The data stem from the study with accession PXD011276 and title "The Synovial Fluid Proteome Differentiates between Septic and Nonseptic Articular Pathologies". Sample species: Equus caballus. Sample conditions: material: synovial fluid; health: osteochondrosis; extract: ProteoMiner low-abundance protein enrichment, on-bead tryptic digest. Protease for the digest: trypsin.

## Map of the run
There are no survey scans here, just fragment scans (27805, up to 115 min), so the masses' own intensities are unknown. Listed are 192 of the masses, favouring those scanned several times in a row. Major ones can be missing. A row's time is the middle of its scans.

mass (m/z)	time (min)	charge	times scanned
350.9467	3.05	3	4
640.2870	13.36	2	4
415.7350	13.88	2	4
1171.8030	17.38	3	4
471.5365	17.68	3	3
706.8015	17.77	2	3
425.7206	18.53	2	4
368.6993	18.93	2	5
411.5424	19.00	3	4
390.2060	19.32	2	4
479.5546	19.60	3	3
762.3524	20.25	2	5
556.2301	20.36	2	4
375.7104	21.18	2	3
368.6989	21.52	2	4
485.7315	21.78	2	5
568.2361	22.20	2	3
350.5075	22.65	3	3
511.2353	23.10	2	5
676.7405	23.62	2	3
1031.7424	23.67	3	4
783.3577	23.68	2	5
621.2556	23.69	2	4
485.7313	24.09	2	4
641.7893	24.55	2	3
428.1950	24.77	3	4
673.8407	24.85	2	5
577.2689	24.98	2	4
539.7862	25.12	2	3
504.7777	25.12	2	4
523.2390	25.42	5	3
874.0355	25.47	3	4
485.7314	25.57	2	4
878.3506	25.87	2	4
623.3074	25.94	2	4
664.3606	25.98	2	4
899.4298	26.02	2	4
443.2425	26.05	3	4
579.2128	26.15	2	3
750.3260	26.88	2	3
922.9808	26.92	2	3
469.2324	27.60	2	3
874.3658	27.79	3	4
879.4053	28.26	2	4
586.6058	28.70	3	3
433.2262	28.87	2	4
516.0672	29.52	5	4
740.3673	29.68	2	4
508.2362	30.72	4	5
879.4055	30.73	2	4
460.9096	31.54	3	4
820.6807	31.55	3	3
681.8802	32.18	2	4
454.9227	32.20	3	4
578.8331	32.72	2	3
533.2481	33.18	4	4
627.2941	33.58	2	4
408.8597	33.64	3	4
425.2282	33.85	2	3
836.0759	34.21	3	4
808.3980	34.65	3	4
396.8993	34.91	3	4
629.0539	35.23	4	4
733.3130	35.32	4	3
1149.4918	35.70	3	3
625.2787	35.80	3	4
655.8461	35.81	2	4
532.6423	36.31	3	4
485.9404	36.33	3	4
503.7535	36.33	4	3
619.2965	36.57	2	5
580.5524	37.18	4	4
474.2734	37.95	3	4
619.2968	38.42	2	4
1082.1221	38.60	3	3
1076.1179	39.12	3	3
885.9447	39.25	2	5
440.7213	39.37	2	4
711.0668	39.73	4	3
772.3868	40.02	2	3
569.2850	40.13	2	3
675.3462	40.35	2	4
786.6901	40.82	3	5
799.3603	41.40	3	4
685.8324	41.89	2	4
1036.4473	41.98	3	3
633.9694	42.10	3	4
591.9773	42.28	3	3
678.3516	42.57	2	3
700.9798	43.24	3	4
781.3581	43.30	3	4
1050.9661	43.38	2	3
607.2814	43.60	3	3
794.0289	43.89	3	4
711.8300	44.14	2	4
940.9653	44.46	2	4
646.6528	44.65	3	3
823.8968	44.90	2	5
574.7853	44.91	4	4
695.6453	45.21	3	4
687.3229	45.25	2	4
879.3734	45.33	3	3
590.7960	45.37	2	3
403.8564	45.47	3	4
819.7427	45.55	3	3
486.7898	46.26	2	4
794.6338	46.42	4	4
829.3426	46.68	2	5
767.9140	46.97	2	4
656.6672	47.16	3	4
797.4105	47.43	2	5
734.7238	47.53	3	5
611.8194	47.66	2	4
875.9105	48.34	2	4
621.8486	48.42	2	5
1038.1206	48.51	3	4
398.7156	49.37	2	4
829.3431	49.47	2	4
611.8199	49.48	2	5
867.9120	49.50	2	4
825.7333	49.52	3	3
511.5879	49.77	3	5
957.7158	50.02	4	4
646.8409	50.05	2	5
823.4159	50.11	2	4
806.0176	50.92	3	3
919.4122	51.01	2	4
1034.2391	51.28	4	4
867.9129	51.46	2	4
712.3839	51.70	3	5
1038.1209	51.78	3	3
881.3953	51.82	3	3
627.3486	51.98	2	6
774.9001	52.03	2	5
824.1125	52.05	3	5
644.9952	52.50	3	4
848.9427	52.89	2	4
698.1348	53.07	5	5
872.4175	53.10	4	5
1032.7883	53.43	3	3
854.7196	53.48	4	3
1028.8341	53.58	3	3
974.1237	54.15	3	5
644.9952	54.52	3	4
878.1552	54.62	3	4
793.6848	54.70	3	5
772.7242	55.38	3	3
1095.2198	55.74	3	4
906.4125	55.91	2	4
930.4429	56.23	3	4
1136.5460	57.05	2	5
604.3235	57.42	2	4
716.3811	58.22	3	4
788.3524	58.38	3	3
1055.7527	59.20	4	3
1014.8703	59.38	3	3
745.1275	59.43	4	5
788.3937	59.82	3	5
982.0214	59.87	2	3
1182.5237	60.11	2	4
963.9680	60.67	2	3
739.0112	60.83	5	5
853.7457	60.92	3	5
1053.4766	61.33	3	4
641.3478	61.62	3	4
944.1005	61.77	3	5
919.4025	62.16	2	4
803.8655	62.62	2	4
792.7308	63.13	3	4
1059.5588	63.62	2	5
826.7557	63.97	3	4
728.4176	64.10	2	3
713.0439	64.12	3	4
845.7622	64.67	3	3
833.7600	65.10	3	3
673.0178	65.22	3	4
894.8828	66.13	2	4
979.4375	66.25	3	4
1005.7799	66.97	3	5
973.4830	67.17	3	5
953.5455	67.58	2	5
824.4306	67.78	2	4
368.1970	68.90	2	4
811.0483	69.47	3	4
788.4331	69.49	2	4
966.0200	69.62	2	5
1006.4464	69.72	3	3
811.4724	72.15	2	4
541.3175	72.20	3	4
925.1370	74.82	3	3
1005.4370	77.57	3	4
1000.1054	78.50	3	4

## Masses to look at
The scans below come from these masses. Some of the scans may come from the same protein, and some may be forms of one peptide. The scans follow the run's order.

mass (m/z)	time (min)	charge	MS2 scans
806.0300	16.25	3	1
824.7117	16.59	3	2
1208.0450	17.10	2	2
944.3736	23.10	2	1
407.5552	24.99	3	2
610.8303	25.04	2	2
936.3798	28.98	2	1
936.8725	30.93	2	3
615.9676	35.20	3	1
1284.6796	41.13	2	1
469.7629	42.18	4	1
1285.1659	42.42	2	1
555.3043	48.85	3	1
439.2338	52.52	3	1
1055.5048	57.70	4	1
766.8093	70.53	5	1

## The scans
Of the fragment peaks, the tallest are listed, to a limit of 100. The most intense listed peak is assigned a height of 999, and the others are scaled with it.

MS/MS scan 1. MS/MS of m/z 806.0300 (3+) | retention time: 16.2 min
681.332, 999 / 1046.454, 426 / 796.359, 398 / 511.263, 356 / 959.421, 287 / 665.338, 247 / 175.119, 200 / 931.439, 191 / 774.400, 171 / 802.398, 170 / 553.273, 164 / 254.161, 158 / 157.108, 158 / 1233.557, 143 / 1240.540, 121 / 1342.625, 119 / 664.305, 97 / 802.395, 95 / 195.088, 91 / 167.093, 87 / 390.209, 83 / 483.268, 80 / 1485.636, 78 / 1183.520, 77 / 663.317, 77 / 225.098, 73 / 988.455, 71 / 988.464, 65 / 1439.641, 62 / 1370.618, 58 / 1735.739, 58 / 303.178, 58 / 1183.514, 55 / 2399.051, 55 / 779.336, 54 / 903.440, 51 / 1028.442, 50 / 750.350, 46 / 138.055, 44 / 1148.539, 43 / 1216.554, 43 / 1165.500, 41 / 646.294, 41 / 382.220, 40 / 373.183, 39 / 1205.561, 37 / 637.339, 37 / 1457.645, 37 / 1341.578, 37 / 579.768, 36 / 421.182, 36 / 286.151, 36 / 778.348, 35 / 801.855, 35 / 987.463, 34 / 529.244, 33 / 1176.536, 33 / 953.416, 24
Best match: RPGAEPGHEGSTGHSYN[Deamidated]QYSQR, probability 0.99
From: Fibronectin (FN1, Q28377)
Assigned peaks: 681.33 is y5, 1046.45 is y8, 796.36 is y6, 511.26 is b5, 959.42 is y7, 665.34 is b7, 175.12 is y1, 931.44 is b9, 774.40 is a8, 553.27 is y4, 254.16 is b2, 157.11 is y1-H2O, 1233.56 is b13, 1240.54 is y10, 1342.63 is a14, 664.31 is y5-NH3, 802.40 is b8, 195.09 is int GH, 167.09 is int GH-CO, 390.21 is y3, 483.27 is a5, 1485.64 is y13, 663.32 is y5-H2O, 225.10 is int HS, 988.46 is b10, 1439.64 is b15-H2O, 1370.62 is b14, 1735.74 is b17, 303.18 is y2, 1183.51 is y9, 779.34 is y6-NH3, 903.44 is a9, 1028.44 is y8-H2O, 1148.54 is a12, 1165.50 is y9-H2O, 382.22 is b4, 373.18 is y3-NH3, 1205.56 is a13, 637.34 is a7, 1457.65 is b15, 1341.58 is y11, 579.77 is b12-H2O²⁺, 421.18 is int EPGH, 286.15 is y2-NH3, 778.35 is y6-H2O, 801.86 is b16-H2O²⁺, 529.24 is b11-H2O²⁺, 1176.54 is b12, 953.42 is y17²⁺

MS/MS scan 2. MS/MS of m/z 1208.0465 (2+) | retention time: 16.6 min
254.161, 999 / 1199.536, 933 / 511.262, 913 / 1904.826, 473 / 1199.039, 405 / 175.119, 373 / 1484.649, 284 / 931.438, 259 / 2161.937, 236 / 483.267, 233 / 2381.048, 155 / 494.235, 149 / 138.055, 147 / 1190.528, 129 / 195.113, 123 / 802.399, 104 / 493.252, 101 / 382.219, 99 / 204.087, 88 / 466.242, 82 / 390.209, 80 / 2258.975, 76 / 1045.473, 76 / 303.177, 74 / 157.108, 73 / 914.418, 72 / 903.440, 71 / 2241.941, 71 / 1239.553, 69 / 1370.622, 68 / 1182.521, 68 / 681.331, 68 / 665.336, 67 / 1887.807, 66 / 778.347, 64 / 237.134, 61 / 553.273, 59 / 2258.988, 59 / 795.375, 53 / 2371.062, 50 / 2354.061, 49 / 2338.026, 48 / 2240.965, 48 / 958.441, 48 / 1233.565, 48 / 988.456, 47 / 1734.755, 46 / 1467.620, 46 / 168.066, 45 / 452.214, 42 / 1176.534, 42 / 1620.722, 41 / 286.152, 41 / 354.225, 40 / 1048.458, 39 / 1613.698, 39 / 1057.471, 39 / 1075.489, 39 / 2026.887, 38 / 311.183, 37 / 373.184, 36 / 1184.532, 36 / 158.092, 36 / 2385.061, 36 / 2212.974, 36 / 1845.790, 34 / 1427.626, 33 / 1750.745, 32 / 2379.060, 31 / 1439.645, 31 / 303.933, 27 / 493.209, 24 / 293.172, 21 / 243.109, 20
Relative to scan 1, this peptide measures about 0.99 Da lighter. The peaks in common include that scan's b12, b13, b14, y1, y2, y3, y4 and y5. Shifted by that mass: scan 1's b17 to 1734.76, y6 to 795.38, y7 to 958.44, y8 to 1045.47, y9 to 1182.52.
Best match: RPGAEPGHEGSTGHSYNQYSQR, probability 0.99
From: Fibronectin (FN1, Q28377)
Assigned peaks: 254.16 is b2, 1199.54 is parent-NH3²⁺, 511.26 is b5, 1904.83 is y17, 1199.04 is parent-H2O²⁺, 175.12 is y1, 1484.65 is y13, 931.44 is b9, 2161.94 is y20, 483.27 is a5, 494.24 is b5-NH3, 802.40 is b8, 493.25 is b5-H2O, 382.22 is b4, 390.21 is y3, 2258.98 is y21, 1045.47 is y8, 303.18 is y2, 157.11 is y1-H2O, 914.42 is b9-NH3, 903.44 is a9, 2241.94 is y21-NH3, 1239.55 is y10, 1370.62 is b14, 1182.52 is y9, 681.33 is y5, 665.34 is b7, 1887.81 is y17-NH3, 778.35 is y6-NH3, 237.13 is b2-NH3, 553.27 is y4, 795.38 is y6, 2240.97 is b21, 958.44 is y7, 1233.57 is b13, 988.46 is b10, 1734.76 is b17, 1467.62 is y13-NH3, 452.21 is int PGAEP, 1176.53 is b12, 1620.72 is b16, 286.15 is y2-NH3, 354.23 is a4, 1048.46 is b20-NH3²⁺, 1613.70 is y14, 1057.47 is b11-H2O, 1075.49 is b11, 311.18 is b3, 373.18 is y3-NH3, 158.09 is y1-NH3, 2212.97 is a21, 1845.79 is b18-NH3, 1427.63 is y12, 1750.75 is y15, 1439.65 is b15-H2O, 293.17 is b3-H2O, 243.11 is int NQ

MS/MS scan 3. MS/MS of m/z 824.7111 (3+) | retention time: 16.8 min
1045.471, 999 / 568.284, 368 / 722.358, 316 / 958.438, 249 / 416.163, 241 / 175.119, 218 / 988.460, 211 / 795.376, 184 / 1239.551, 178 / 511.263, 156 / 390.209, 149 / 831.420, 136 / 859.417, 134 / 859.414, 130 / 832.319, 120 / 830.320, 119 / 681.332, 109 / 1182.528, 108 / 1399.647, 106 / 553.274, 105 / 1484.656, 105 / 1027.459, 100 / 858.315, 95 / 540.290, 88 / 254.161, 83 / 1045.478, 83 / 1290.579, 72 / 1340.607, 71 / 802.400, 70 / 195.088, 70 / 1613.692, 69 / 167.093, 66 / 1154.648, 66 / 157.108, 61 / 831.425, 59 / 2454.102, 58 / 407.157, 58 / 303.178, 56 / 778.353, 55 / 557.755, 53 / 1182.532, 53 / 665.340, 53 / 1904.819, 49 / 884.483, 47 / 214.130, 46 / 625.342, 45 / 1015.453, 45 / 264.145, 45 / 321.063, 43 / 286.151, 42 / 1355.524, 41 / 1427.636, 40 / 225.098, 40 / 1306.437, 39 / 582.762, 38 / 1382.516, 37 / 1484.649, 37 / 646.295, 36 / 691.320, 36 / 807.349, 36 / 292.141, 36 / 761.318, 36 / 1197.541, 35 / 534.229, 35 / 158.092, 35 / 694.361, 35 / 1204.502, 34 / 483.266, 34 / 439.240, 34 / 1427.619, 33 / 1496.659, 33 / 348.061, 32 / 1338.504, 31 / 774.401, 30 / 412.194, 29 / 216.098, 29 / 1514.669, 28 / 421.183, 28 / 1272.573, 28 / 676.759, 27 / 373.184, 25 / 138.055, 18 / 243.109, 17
Best match: [Carbamidomethyl]-RPGAEPGHEGSTGHSYNQYSQR, probability 0.40
From: Fibronectin (FN1, Q28377), if the peptide is right
Assigned peaks: 1045.47 is y8, 568.28 is b5, 722.36 is b7, 958.44 is y7, 175.12 is y1, 988.46 is b9, 795.38 is y6, 1239.55 is y10, 390.21 is y3, 831.42 is a8, 859.42 is b8, 681.33 is y5, 1182.53 is y9, 1399.65 is a14, 553.27 is y4, 540.29 is a5, 1045.48 is b10, 1290.58 is b13, 1340.61 is y11, 195.09 is int GH, 1613.69 is y14, 167.09 is int GH-CO, 157.11 is y1-H2O, 303.18 is y2, 778.35 is y6-NH3, 557.76 is b11-H2O²⁺, 665.34 is b6, 1904.82 is y17, 214.13 is b1, 286.15 is y2-NH3, 1427.64 is b14, 225.10 is int HS, 582.76 is y9-H2O²⁺, 1484.65 is y13, 807.35 is y14²⁺, 292.14 is int PGH, 158.09 is y1-NH3, 694.36 is a7, 439.24 is b4, 1496.66 is b15-H2O, 216.10 is int SQ, 1514.67 is b15, 421.18 is int EPGH, 1272.57 is b13-H2O, 373.18 is y3-NH3, 243.11 is int NQ

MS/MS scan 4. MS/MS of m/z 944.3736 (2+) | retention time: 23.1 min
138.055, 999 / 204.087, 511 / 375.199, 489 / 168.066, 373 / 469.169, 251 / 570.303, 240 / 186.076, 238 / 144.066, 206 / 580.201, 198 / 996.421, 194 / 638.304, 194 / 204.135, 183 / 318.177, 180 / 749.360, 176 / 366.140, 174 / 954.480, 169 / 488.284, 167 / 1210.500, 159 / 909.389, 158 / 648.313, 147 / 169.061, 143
Best match: QGENGQM[Oxidation]MSC[Carbamidomethyl]TC[Carbamidomethyl]LGNGK, probability 0.60 or QGENGQMM[Oxidation]SC[Carbamidomethyl]TC[Carbamidomethyl]LGNGK, probability 0.35
The doubt is over which residue is modified.
From: Fibronectin (FN1, Q28377)
Assigned peaks for the first candidate: 375.20 is y4, 469.17 is b5-NH3, 996.42 is y9, 204.14 is y2, 318.18 is y3, 749.36 is y7, 488.28 is y5, 1210.50 is y11-CH4SO, 909.39 is y8, 648.31 is y6, 169.06 is b2-NH3

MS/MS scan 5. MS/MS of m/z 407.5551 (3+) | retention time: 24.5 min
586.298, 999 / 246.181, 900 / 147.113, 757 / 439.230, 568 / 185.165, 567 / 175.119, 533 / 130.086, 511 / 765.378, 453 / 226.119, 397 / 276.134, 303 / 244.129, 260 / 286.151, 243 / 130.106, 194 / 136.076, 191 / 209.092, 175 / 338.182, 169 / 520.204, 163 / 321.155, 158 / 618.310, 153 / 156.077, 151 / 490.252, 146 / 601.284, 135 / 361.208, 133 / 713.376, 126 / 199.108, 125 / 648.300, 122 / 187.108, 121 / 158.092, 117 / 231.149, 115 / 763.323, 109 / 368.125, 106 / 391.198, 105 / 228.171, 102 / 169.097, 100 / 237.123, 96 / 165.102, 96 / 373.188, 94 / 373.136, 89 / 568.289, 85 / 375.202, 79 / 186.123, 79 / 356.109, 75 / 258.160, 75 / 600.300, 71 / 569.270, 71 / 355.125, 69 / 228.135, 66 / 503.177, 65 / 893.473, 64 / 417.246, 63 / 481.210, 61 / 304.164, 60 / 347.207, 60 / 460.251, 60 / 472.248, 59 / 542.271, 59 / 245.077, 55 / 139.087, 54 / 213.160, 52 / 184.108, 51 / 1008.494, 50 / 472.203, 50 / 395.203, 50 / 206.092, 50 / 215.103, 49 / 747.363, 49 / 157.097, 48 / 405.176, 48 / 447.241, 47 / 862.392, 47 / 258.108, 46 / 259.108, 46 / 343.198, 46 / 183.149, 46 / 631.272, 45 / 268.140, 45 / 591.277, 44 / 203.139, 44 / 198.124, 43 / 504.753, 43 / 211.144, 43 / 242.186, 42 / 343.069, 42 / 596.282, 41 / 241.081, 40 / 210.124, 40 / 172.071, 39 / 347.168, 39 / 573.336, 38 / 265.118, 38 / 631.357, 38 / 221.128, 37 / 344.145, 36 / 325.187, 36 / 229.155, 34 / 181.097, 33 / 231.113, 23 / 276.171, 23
Best match: LVDKFQEDVK, probability 0.99
From: Serpin family A member 1 (SERPINA1, A0A5F5PRE7)
Assigned peaks: 246.18 is y2, 147.11 is y1, 185.17 is a2, 130.09 is y1-NH3, 765.38 is y6, 520.20 is int FQED, 618.31 is y5, 490.25 is y4, 601.28 is y5-NH3, 361.21 is y3, 391.20 is int DKF, 228.17 is y2-H2O, 373.14 is int QED, 600.30 is y5-H2O, 355.13 is int QED-H2O, 893.47 is y7, 213.16 is b2, 1008.49 is y8, 472.20 is int QEDV, 747.36 is y6-H2O, 405.18 is int FQE, 447.24 is y7²⁺, 343.20 is y3-H2O, 504.75 is y8²⁺, 344.15 is int EDV, 229.16 is y2-NH3
Likely also present: GGGALLGDR (2+), giving 172.07 is b3, 175.12 is y1, 347.17 is y3, 460.25 is y4, 573.34 is y5

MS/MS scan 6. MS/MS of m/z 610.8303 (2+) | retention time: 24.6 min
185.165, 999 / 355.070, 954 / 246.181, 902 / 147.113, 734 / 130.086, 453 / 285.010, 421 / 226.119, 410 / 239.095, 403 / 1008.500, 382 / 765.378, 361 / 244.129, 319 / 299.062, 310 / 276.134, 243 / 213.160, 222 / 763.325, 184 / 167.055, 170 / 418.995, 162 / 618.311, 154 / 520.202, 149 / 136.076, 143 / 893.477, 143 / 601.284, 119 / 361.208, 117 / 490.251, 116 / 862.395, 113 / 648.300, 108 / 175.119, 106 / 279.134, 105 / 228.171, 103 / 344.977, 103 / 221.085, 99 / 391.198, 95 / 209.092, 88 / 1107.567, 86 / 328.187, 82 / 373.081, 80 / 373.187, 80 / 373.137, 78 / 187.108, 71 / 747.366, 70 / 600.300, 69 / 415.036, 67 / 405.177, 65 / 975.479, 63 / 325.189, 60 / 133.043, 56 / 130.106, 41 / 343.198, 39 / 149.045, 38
The same neutral mass as scan 5, in a different charge state and at about the same time. The peaks in common include scan 5's y1, y2, y3, y4, y5, y6, y7 and y8.
Best match: LVDKFQEDVK, probability 0.99
From: Serpin family A member 1 (SERPINA1, A0A5F5PRE7)
Assigned peaks: 185.17 is a2, 246.18 is y2, 147.11 is y1, 130.09 is y1-NH3, 1008.50 is y8, 765.38 is y6, 244.13 is int DK, 276.13 is int FQ, 213.16 is b2, 618.31 is y5, 520.20 is int FQED, 893.48 is y7, 601.28 is y5-NH3, 361.21 is y3, 490.25 is y4, 228.17 is y2-H2O, 391.20 is int DKF, 1107.57 is y9, 328.19 is b3, 373.14 is int QED, 747.37 is y6-H2O, 600.30 is y5-H2O, 405.18 is int FQE, 975.48 is b8, 343.20 is y3-H2O

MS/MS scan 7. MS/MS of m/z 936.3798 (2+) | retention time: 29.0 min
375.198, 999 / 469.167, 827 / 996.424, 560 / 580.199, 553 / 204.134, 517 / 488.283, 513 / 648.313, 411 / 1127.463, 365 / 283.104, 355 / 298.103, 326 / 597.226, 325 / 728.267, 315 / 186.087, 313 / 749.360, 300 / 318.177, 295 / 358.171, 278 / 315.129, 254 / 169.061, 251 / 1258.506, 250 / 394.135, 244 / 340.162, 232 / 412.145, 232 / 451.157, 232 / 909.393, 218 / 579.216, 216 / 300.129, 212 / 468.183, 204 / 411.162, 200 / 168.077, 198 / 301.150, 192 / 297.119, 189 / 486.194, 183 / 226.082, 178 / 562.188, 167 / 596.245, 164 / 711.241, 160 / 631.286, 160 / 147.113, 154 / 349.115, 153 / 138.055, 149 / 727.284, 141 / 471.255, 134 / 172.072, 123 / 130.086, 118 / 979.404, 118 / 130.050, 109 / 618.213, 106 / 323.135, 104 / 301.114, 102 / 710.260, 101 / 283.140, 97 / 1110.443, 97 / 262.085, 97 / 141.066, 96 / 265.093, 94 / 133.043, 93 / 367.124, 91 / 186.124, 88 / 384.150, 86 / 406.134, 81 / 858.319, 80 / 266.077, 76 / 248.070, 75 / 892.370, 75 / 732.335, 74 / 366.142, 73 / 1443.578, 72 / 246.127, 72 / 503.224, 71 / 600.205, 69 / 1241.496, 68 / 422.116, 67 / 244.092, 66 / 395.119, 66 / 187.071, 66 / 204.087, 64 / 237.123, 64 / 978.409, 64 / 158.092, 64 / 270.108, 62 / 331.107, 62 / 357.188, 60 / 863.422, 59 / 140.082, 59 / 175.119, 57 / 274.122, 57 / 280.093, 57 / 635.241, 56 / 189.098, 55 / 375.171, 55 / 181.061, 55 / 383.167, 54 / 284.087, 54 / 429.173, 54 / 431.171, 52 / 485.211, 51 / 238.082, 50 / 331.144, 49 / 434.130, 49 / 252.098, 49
Best match: QGENGQMMSC[Carbamidomethyl]TC[Carbamidomethyl]LGNGK, probability 0.99
From: Fibronectin (FN1, Q28377)
Assigned peaks: 375.20 is y4, 469.17 is b5-NH3, 996.42 is y9, 204.13 is y2, 488.28 is y5, 648.31 is y6, 1127.46 is y10, 283.10 is int GEN-H2O, 298.10 is b3-NH3, 597.23 is b6-NH3, 728.27 is b7-NH3, 186.09 is b2, 749.36 is y7, 318.18 is y3, 358.17 is y4-NH3, 315.13 is b3, 169.06 is b2-NH3, 1258.51 is y11, 412.15 is b4-NH3, 909.39 is y8, 300.13 is int NGQ, 468.18 is b5-H2O, 411.16 is b4-H2O, 168.08 is b2-H2O, 301.15 is y3-NH3, 297.12 is b3-H2O, 486.19 is b5, 226.08 is int EN-H2O, 596.25 is b6-H2O, 631.29 is y6-NH3, 147.11 is y1, 349.12 is int SC[Carbamidomethyl]T, 727.28 is b7-H2O, 471.26 is y5-NH3, 172.07 is int NG, 130.09 is y1-NH3, 979.40 is y9-NH3, 301.11 is int GEN, 1110.44 is y10-NH3, 262.09 is int C[Carbamidomethyl]T, 133.04 is imm(C(cam)), 186.12 is y2-H2O, 858.32 is b8-H2O, 248.07 is int SC[Carbamidomethyl], 892.37 is y8-NH3, 732.34 is y7-NH3, 1443.58 is y13, 246.13 is int C[Carbamidomethyl]L-CO, 422.12 is int C[Carbamidomethyl]TC[Carbamidomethyl], 244.09 is int EN, 187.07 is int GE, 978.41 is y9-H2O, 158.09 is a2, 331.11 is int SC[Carbamidomethyl]T-H2O, 357.19 is y4-H2O, 274.12 is int C[Carbamidomethyl]L, 375.17 is int TC[Carbamidomethyl]L, 429.17 is b4, 431.17 is int NGQM, 331.14 is int C[Carbamidomethyl]LG

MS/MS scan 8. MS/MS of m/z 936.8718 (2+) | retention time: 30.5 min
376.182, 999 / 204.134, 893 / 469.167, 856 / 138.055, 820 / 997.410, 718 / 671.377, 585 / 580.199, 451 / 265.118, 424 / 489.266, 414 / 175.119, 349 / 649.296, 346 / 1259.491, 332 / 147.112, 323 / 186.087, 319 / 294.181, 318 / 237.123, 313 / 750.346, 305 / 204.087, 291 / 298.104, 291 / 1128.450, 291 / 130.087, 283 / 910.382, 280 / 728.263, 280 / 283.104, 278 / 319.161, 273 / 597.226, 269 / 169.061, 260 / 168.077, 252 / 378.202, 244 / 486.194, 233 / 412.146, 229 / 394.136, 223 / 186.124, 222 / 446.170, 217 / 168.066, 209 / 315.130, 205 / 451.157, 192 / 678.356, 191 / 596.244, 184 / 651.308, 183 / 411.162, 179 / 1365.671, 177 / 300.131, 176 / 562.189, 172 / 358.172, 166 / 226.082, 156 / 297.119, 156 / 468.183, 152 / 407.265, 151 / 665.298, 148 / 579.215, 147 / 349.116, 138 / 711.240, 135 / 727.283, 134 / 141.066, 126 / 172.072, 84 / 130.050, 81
Relative to scan 7, the neutral mass is about 0.98 Da heavier. The peaks in common include scan 7's b2, b3, b5, y1 and y2. Shifted by that mass: scan 7's y3 to 319.16, y4 to 376.18, y5 to 489.27, y6 to 649.30, y7 to 750.35.
Best match: QGENGQMMSC[Carbamidomethyl]TC[Carbamidomethyl]LGN[Deamidated]GK, probability 0.99
From: Fibronectin (FN1, Q28377)
Assigned peaks: 376.18 is y4, 204.13 is y2, 469.17 is b5-NH3, 997.41 is y9, 489.27 is y5, 649.30 is y6, 1259.49 is y11, 147.11 is y1, 186.09 is b2, 750.35 is y7, 298.10 is b3-NH3, 1128.45 is y10, 130.09 is y1-NH3, 910.38 is y8, 728.26 is b7-NH3, 319.16 is y3, 597.23 is b6-NH3, 169.06 is b2-NH3, 168.08 is b2-H2O, 486.19 is b5, 412.15 is b4-NH3, 186.12 is y2-H2O, 446.17 is int C[Carbamidomethyl]LGN[Deamidated], 315.13 is b3, 596.24 is b6-H2O, 411.16 is b4-H2O, 300.13 is int NGQ, 358.17 is y4-H2O, 297.12 is b3-H2O, 468.18 is b5-H2O, 349.12 is int SC[Carbamidomethyl]T, 727.28 is b7-H2O, 172.07 is int NG

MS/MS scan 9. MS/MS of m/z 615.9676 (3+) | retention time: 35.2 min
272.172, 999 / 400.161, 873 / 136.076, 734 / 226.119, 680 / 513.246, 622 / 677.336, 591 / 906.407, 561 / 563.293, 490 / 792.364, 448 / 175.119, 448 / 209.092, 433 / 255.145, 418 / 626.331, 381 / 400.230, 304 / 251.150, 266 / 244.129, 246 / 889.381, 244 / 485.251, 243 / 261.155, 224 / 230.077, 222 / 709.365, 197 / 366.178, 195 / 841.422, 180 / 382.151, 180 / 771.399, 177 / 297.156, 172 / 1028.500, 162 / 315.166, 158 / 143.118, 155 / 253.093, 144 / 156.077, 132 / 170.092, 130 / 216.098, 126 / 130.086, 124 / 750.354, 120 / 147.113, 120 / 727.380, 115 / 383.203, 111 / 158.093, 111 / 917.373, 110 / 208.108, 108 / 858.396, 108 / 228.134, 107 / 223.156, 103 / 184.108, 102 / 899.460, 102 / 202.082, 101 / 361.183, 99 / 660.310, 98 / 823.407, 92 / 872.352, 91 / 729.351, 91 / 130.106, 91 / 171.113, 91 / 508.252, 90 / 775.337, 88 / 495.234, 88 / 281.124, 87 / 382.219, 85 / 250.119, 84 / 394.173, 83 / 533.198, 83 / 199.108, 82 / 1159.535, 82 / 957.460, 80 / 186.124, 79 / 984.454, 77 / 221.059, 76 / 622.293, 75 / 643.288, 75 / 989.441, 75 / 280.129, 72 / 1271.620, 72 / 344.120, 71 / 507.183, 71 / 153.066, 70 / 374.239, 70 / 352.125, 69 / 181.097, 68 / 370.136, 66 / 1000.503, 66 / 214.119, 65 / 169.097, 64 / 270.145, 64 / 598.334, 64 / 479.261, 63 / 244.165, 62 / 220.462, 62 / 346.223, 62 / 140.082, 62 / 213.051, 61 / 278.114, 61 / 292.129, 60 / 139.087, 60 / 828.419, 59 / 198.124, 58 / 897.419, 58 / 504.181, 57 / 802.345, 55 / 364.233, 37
Best match: FDHLITNVNDNYQPR, probability 0.99
From: Adiponectin A (C1QB, F7BUV8)
Assigned peaks: 272.17 is y2, 400.16 is b3, 136.08 is imm(Y), 226.12 is int QP, 513.25 is b4, 677.34 is y5, 906.41 is y7, 563.29 is y4, 792.36 is y6, 175.12 is y1, 255.15 is y2-NH3, 626.33 is b5, 400.23 is y3, 251.15 is int HL, 889.38 is y7-NH3, 485.25 is a4, 230.08 is int ND, 709.37 is b6-H2O, 366.18 is int DHL, 841.42 is b7, 382.15 is b3-H2O, 297.16 is int TNV-H2O, 315.17 is int TNV, 253.09 is int DH, 216.10 is int TN, 727.38 is b6, 383.20 is y3-NH3, 158.09 is y1-NH3, 223.16 is int HL-CO, 202.08 is int ND-CO, 660.31 is y5-NH3, 823.41 is b7-H2O, 775.34 is y6-NH3, 495.23 is b4-H2O, 382.22 is y3-H2O, 250.12 is int NY-CO, 186.12 is int NV-CO, 344.12 is int NDN, 507.18 is int NDNY, 214.12 is int NV, 598.33 is a5, 479.26 is int DHLI, 278.11 is int NY, 292.13 is int YQ, 198.12 is int QP-CO, 364.23 is int HLI

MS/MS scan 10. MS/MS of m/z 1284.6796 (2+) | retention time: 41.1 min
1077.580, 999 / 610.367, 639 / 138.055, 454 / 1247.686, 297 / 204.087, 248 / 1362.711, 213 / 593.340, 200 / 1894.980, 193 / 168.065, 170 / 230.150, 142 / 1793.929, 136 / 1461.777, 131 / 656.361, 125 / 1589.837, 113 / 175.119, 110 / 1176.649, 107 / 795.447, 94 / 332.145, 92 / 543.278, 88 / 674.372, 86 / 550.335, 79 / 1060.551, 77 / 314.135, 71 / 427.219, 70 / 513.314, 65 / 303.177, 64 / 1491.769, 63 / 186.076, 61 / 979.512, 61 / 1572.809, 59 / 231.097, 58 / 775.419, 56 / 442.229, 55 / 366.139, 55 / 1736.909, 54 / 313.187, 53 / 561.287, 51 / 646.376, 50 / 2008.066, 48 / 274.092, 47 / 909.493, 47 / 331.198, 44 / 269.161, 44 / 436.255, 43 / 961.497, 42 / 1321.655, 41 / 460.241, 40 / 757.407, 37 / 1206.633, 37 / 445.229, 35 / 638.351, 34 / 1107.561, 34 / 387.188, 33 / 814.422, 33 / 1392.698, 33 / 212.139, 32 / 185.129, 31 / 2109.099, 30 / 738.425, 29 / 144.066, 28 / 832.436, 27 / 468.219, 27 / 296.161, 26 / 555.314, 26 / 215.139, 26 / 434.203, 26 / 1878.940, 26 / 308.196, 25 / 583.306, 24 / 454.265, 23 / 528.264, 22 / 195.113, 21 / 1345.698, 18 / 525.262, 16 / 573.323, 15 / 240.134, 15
Best match: TKTETITGFQVDAVPANGQPPIQR, probability 0.99
From: Fibronectin (FN1, Q28377)
Assigned peaks: 1077.58 is y10, 610.37 is y5, 1247.69 is y12, 1362.71 is y13, 593.34 is y5-NH3, 1894.98 is y18, 230.15 is b2, 1793.93 is y17, 1461.78 is y14, 656.36 is b6-H2O, 1589.84 is y15, 175.12 is y1, 1176.65 is y11, 795.45 is y7, 332.15 is int TET, 543.28 is b5-H2O, 674.37 is b6, 1060.55 is y10-NH3, 314.14 is int TET-H2O, 513.31 is y4, 303.18 is y2, 1491.77 is b14, 979.51 is b9, 1572.81 is y15-NH3, 231.10 is int TE, 775.42 is b7, 442.23 is b4-H2O, 1736.91 is y16, 313.19 is b3-H2O, 561.29 is b5, 646.38 is a6, 2008.07 is y19, 909.49 is y8, 331.20 is b3, 436.26 is int QPPI, 961.50 is b9-H2O, 1321.66 is b12, 460.24 is b4, 757.41 is b7-H2O, 1206.63 is b11, 445.23 is int TETI, 1107.56 is b10, 814.42 is b8-H2O, 1392.70 is b13, 212.14 is b2-H2O, 2109.10 is y20, 738.43 is y6, 832.44 is b8, 468.22 is int PANGQ, 215.14 is int TI, 434.20 is int TGFQ, 308.20 is int PPI, 195.11 is int PP, 1345.70 is y13-NH3

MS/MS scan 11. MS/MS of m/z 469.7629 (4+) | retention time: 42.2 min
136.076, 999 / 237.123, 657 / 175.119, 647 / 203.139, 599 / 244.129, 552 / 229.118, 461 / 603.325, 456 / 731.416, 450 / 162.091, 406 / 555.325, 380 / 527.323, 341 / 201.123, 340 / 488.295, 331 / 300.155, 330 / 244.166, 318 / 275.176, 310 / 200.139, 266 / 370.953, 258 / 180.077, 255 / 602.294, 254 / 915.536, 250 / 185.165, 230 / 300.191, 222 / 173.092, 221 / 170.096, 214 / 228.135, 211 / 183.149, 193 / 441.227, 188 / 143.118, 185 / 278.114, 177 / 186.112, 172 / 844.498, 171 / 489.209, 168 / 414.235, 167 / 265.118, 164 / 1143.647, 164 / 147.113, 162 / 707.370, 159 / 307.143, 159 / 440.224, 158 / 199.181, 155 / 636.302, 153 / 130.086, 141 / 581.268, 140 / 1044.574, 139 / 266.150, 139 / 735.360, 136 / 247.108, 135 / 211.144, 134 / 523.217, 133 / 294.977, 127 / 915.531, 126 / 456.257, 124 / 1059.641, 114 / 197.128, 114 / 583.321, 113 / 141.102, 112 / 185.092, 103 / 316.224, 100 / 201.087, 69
Best match: GATYNIIVEALKDQK[Carbamidomethyl]R, probability 0.70
From: Fibronectin (FN1, Q28377), if the peptide is right
Assigned peaks: 136.08 is imm(Y), 175.12 is y1, 603.33 is y4, 731.42 is y5, 488.30 is y3, 300.16 is int VEA, 602.29 is b6-H2O, 915.54 is y7, 844.50 is y6, 489.21 is b5-H2O, 414.24 is y6-NH3²⁺, 1143.65 is y9, 1044.57 is y8, 583.32 is y14³⁺

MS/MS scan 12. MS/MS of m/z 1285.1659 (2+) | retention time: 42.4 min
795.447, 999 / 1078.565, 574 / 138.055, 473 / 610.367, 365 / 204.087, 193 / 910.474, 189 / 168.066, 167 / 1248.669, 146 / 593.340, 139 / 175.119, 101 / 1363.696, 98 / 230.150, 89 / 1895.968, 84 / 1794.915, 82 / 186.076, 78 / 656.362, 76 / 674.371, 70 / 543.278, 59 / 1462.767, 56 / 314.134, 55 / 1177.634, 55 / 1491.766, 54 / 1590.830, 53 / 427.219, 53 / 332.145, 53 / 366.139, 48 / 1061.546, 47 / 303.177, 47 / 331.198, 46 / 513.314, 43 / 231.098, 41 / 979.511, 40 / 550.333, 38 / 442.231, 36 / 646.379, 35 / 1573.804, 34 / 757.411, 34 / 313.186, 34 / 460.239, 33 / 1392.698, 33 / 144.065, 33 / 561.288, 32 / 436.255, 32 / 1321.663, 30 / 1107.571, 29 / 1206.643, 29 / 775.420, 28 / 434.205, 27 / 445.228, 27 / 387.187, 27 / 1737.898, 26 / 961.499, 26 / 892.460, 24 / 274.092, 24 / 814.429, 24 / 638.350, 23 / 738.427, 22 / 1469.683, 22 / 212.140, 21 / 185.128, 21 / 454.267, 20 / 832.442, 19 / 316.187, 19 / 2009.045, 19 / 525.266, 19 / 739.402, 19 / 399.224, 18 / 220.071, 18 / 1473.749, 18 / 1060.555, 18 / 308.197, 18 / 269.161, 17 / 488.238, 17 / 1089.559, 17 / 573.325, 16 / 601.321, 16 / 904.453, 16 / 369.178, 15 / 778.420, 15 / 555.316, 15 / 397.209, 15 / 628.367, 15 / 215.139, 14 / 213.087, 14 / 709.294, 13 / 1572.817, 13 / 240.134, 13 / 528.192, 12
Relative to scan 10, this peptide measures about 0.97 Da heavier. Recurring here: scan 10's b13, b14, y1, y2, y4, y5, y6 and y7. Moved by the same mass: that scan's y8 to 910.47, y10 to 1078.57, y11 to 1177.63, y12 to 1248.67, y13 to 1363.70.
Best match: TKTETITGFQVDAVPAN[Deamidated]GQPPIQR, probability 0.99
From: Fibronectin (FN1, Q28377)
Assigned peaks: 795.45 is y7, 1078.57 is y10, 610.37 is y5, 910.47 is y8, 1248.67 is y12, 593.34 is y5-NH3, 175.12 is y1, 1363.70 is y13, 230.15 is b2, 1895.97 is y18, 1794.92 is y17, 656.36 is b6-H2O, 674.37 is b6, 543.28 is b5-H2O, 1462.77 is y14, 314.13 is int TET-H2O, 1177.63 is y11, 1491.77 is b14, 1590.83 is y15, 332.15 is int TET, 1061.55 is y10-NH3, 303.18 is y2, 331.20 is b3, 513.31 is y4, 231.10 is int TE, 979.51 is b9, 442.23 is b4-H2O, 646.38 is a6, 1573.80 is y15-NH3, 757.41 is b7-H2O, 313.19 is b3-H2O, 460.24 is b4, 1392.70 is b13, 561.29 is b5, 436.26 is int QPPI, 1321.66 is b12, 1107.57 is b10, 1206.64 is b11, 775.42 is b7, 434.21 is int TGFQ, 445.23 is int TETI, 1737.90 is y16, 961.50 is b9-H2O, 814.43 is b8-H2O, 738.43 is y6, 212.14 is b2-H2O, 832.44 is b8, 316.19 is int TIT, 2009.05 is y19, 1473.75 is b14-H2O, 308.20 is int PPI, 1089.56 is b10-H2O, 778.42 is y7-NH3, 215.14 is int TI, 213.09 is int TE-H2O, 1572.82 is y15-H2O

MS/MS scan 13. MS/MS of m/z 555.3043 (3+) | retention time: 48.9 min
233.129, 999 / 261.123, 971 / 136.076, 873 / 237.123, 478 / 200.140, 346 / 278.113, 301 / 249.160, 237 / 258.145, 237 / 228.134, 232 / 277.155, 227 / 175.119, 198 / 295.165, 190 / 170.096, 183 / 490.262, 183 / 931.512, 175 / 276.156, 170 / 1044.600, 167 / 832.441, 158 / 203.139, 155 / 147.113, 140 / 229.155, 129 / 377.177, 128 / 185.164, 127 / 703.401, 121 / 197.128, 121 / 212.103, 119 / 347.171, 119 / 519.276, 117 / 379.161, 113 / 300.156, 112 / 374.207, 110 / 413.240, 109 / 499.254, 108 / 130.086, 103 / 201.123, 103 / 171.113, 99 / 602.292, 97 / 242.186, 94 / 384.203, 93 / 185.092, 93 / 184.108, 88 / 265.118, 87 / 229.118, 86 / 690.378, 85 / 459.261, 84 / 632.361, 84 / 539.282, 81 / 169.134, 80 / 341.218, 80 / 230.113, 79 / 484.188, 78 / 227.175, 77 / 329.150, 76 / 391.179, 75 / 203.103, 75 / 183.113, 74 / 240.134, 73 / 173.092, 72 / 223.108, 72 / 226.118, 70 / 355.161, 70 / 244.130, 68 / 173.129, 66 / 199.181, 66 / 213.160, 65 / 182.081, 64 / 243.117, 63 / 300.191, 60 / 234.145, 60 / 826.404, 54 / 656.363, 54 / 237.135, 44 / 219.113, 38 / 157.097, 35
Best match: GATYNIIVEALKDQ[Deamidated]K, probability 0.99
From: Fibronectin (FN1, Q28377)
Assigned peaks: 136.08 is imm(Y), 258.15 is y2-H2O, 931.51 is y8, 276.16 is y2, 1044.60 is y9, 147.11 is y1, 703.40 is y6, 212.10 is b3-H2O, 519.28 is y4, 379.16 is int TYN, 300.16 is int VEA, 413.24 is int IVEA, 130.09 is y1-NH3, 602.29 is b6-H2O, 632.36 is y5, 341.22 is int NII, 230.11 is b3, 391.18 is y3

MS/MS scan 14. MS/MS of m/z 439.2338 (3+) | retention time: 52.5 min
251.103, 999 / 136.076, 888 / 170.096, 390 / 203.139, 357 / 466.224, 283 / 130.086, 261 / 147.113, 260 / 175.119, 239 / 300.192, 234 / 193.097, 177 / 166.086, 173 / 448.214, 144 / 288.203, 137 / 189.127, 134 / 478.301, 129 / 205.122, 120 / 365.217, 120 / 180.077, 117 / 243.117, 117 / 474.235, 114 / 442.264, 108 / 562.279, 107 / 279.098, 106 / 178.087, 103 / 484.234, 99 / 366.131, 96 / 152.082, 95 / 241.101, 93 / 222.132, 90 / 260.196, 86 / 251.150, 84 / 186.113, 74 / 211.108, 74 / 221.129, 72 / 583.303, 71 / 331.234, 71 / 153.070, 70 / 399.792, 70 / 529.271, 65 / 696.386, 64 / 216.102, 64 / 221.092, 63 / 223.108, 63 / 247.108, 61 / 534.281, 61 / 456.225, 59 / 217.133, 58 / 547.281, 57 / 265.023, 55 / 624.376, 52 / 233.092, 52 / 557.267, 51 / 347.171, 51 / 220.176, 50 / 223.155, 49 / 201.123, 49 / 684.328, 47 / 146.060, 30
Relative to scan 13, the neutral mass is about 348.21 Da lighter. The peaks in common include scan 13's y1. Shifted by that mass: scan 13's y8 to 583.30 (y5 here), y9 to 696.39 (y6 here).
Best match: GATYNIIVEALK plus an aluminium ion in place of three protons (+23.958 Da), site not determined, probability 0.90
From: Fibronectin (FN1, Q28377)
Assigned peaks: 136.08 is imm(Y), 466.22 is y4-H2O, 130.09 is y1-NH3, 147.11 is y1, 484.23 is y4, 260.20 is y2, 583.30 is y5, 331.23 is y3, 696.39 is y6

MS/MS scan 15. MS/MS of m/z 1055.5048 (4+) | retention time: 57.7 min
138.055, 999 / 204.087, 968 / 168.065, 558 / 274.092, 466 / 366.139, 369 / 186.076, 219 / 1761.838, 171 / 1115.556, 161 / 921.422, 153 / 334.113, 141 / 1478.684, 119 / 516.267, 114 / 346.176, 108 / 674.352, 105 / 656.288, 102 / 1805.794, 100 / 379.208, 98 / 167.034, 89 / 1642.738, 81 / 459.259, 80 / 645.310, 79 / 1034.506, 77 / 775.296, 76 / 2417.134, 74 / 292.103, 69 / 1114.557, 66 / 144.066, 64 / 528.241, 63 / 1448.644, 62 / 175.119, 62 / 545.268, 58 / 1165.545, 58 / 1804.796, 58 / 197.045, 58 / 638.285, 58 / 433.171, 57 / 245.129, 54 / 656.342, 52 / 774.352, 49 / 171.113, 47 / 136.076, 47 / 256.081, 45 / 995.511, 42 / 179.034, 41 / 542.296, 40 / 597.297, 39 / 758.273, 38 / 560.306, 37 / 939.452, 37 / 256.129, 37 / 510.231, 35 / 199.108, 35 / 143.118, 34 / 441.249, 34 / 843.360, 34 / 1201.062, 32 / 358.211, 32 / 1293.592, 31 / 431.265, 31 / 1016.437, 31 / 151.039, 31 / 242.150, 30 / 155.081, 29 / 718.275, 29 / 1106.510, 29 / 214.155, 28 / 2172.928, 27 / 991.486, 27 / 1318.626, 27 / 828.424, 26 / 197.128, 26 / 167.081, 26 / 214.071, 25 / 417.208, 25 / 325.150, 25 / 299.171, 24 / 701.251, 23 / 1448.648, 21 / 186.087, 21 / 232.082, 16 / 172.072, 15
Best match: TPFITNPGYDNGNGIQLPGTSGQQPSVGQQMIFEEHGFR, probability 0.99
From: Fibronectin (FN1, Q28377)
Assigned peaks: 1761.84 is y15, 921.42 is y7, 1478.68 is y12, 516.27 is y4, 346.18 is b3, 674.35 is b6, 379.21 is y3, 459.26 is b4, 645.31 is y5, 1034.51 is y8, 2417.13 is y22, 528.24 is int PGTSGQ, 1448.64 is b14, 175.12 is y1, 1165.55 is y9, 433.17 is int PGYD, 656.34 is b6-H2O, 774.35 is y6, 171.11 is a2, 136.08 is imm(Y), 542.30 is b5-H2O, 597.30 is int PSVGQQ, 560.31 is b5, 256.13 is int PGT, 199.11 is b2, 441.25 is b4-H2O, 358.21 is int PFI, 1293.59 is y10, 431.27 is a4, 1106.51 is b10, 991.49 is b9, 828.42 is b8, 299.17 is int GIQ

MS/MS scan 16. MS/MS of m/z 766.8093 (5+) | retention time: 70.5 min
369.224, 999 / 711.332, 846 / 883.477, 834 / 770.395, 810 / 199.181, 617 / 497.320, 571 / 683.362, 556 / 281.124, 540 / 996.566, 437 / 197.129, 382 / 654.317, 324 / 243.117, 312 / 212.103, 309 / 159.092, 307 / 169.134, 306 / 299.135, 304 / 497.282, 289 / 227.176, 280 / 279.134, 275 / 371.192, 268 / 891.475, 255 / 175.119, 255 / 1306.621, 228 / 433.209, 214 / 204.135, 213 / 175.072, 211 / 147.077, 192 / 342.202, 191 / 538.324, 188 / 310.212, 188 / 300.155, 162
Best match: SSPVIIDASTAIDAPSNLHFLATTPNSLLISWQPPR, probability 0.90
From: Fibronectin (FN1, Q28377)
Assigned peaks: 369.22 is y3, 883.48 is y7, 770.40 is y6, 199.18 is int II-CO, 683.36 is y5, 281.12 is int PSN-H2O, 996.57 is y8, 197.13 is int PV, 212.10 is int PN, 159.09 is imm(W), 169.13 is int PV-CO, 299.14 is int PSN, 497.28 is y4, 227.18 is int II, 371.19 is b4, 175.12 is y1, 175.07 is b2, 147.08 is a2, 342.20 is int IID, 538.32 is int PVIID, 310.21 is int PVI, 300.16 is int IDA

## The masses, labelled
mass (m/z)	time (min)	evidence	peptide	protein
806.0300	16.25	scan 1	RPGAEPGHEGSTGHSYN[Deamidated]QYSQR	FN1
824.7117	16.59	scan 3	[Carbamidomethyl]-RPGAEPGHEGSTGHSYNQYSQR (only a guess)	FN1, if the peptide is right
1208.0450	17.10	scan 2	RPGAEPGHEGSTGHSYNQYSQR	FN1
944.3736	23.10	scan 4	QGENGQM[Oxidation]MSC[Carbamidomethyl]TC[Carbamidomethyl]LGNGK (site uncertain)	FN1
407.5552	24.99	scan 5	LVDKFQEDVK	SERPINA1
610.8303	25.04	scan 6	LVDKFQEDVK	SERPINA1
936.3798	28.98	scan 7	QGENGQMMSC[Carbamidomethyl]TC[Carbamidomethyl]LGNGK	FN1
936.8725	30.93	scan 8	QGENGQMMSC[Carbamidomethyl]TC[Carbamidomethyl]LGN[Deamidated]GK	FN1
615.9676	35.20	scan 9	FDHLITNVNDNYQPR	C1QB
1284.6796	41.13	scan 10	TKTETITGFQVDAVPANGQPPIQR	FN1
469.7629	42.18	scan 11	GATYNIIVEALKDQK[Carbamidomethyl]R (uncertain)	FN1, if the peptide is right
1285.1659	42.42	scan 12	TKTETITGFQVDAVPAN[Deamidated]GQPPIQR	FN1
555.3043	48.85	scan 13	GATYNIIVEALKDQ[Deamidated]K	FN1
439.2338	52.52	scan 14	GATYNIIVEALK plus an aluminium ion in place of three protons (+23.958 Da), site not determined	FN1
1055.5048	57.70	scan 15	TPFITNPGYDNGNGIQLPGTSGQQPSVGQQMIFEEHGFR	FN1
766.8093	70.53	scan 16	SSPVIIDASTAIDAPSNLHFLATTPNSLLISWQPPR	FN1

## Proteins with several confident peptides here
- Scans 1, 2, 4, 7, 8, 10, 12, 13, 14, 15 and 16: 7 peptides of Fibronectin (FN1, Q28377). These scans cover residues 1927-1950, 1983-2018, 2111-2149, 2256-2270, 2358-2374 and 2426-2447 of its 2477 residues. Scans 3 and 11 may belong here too.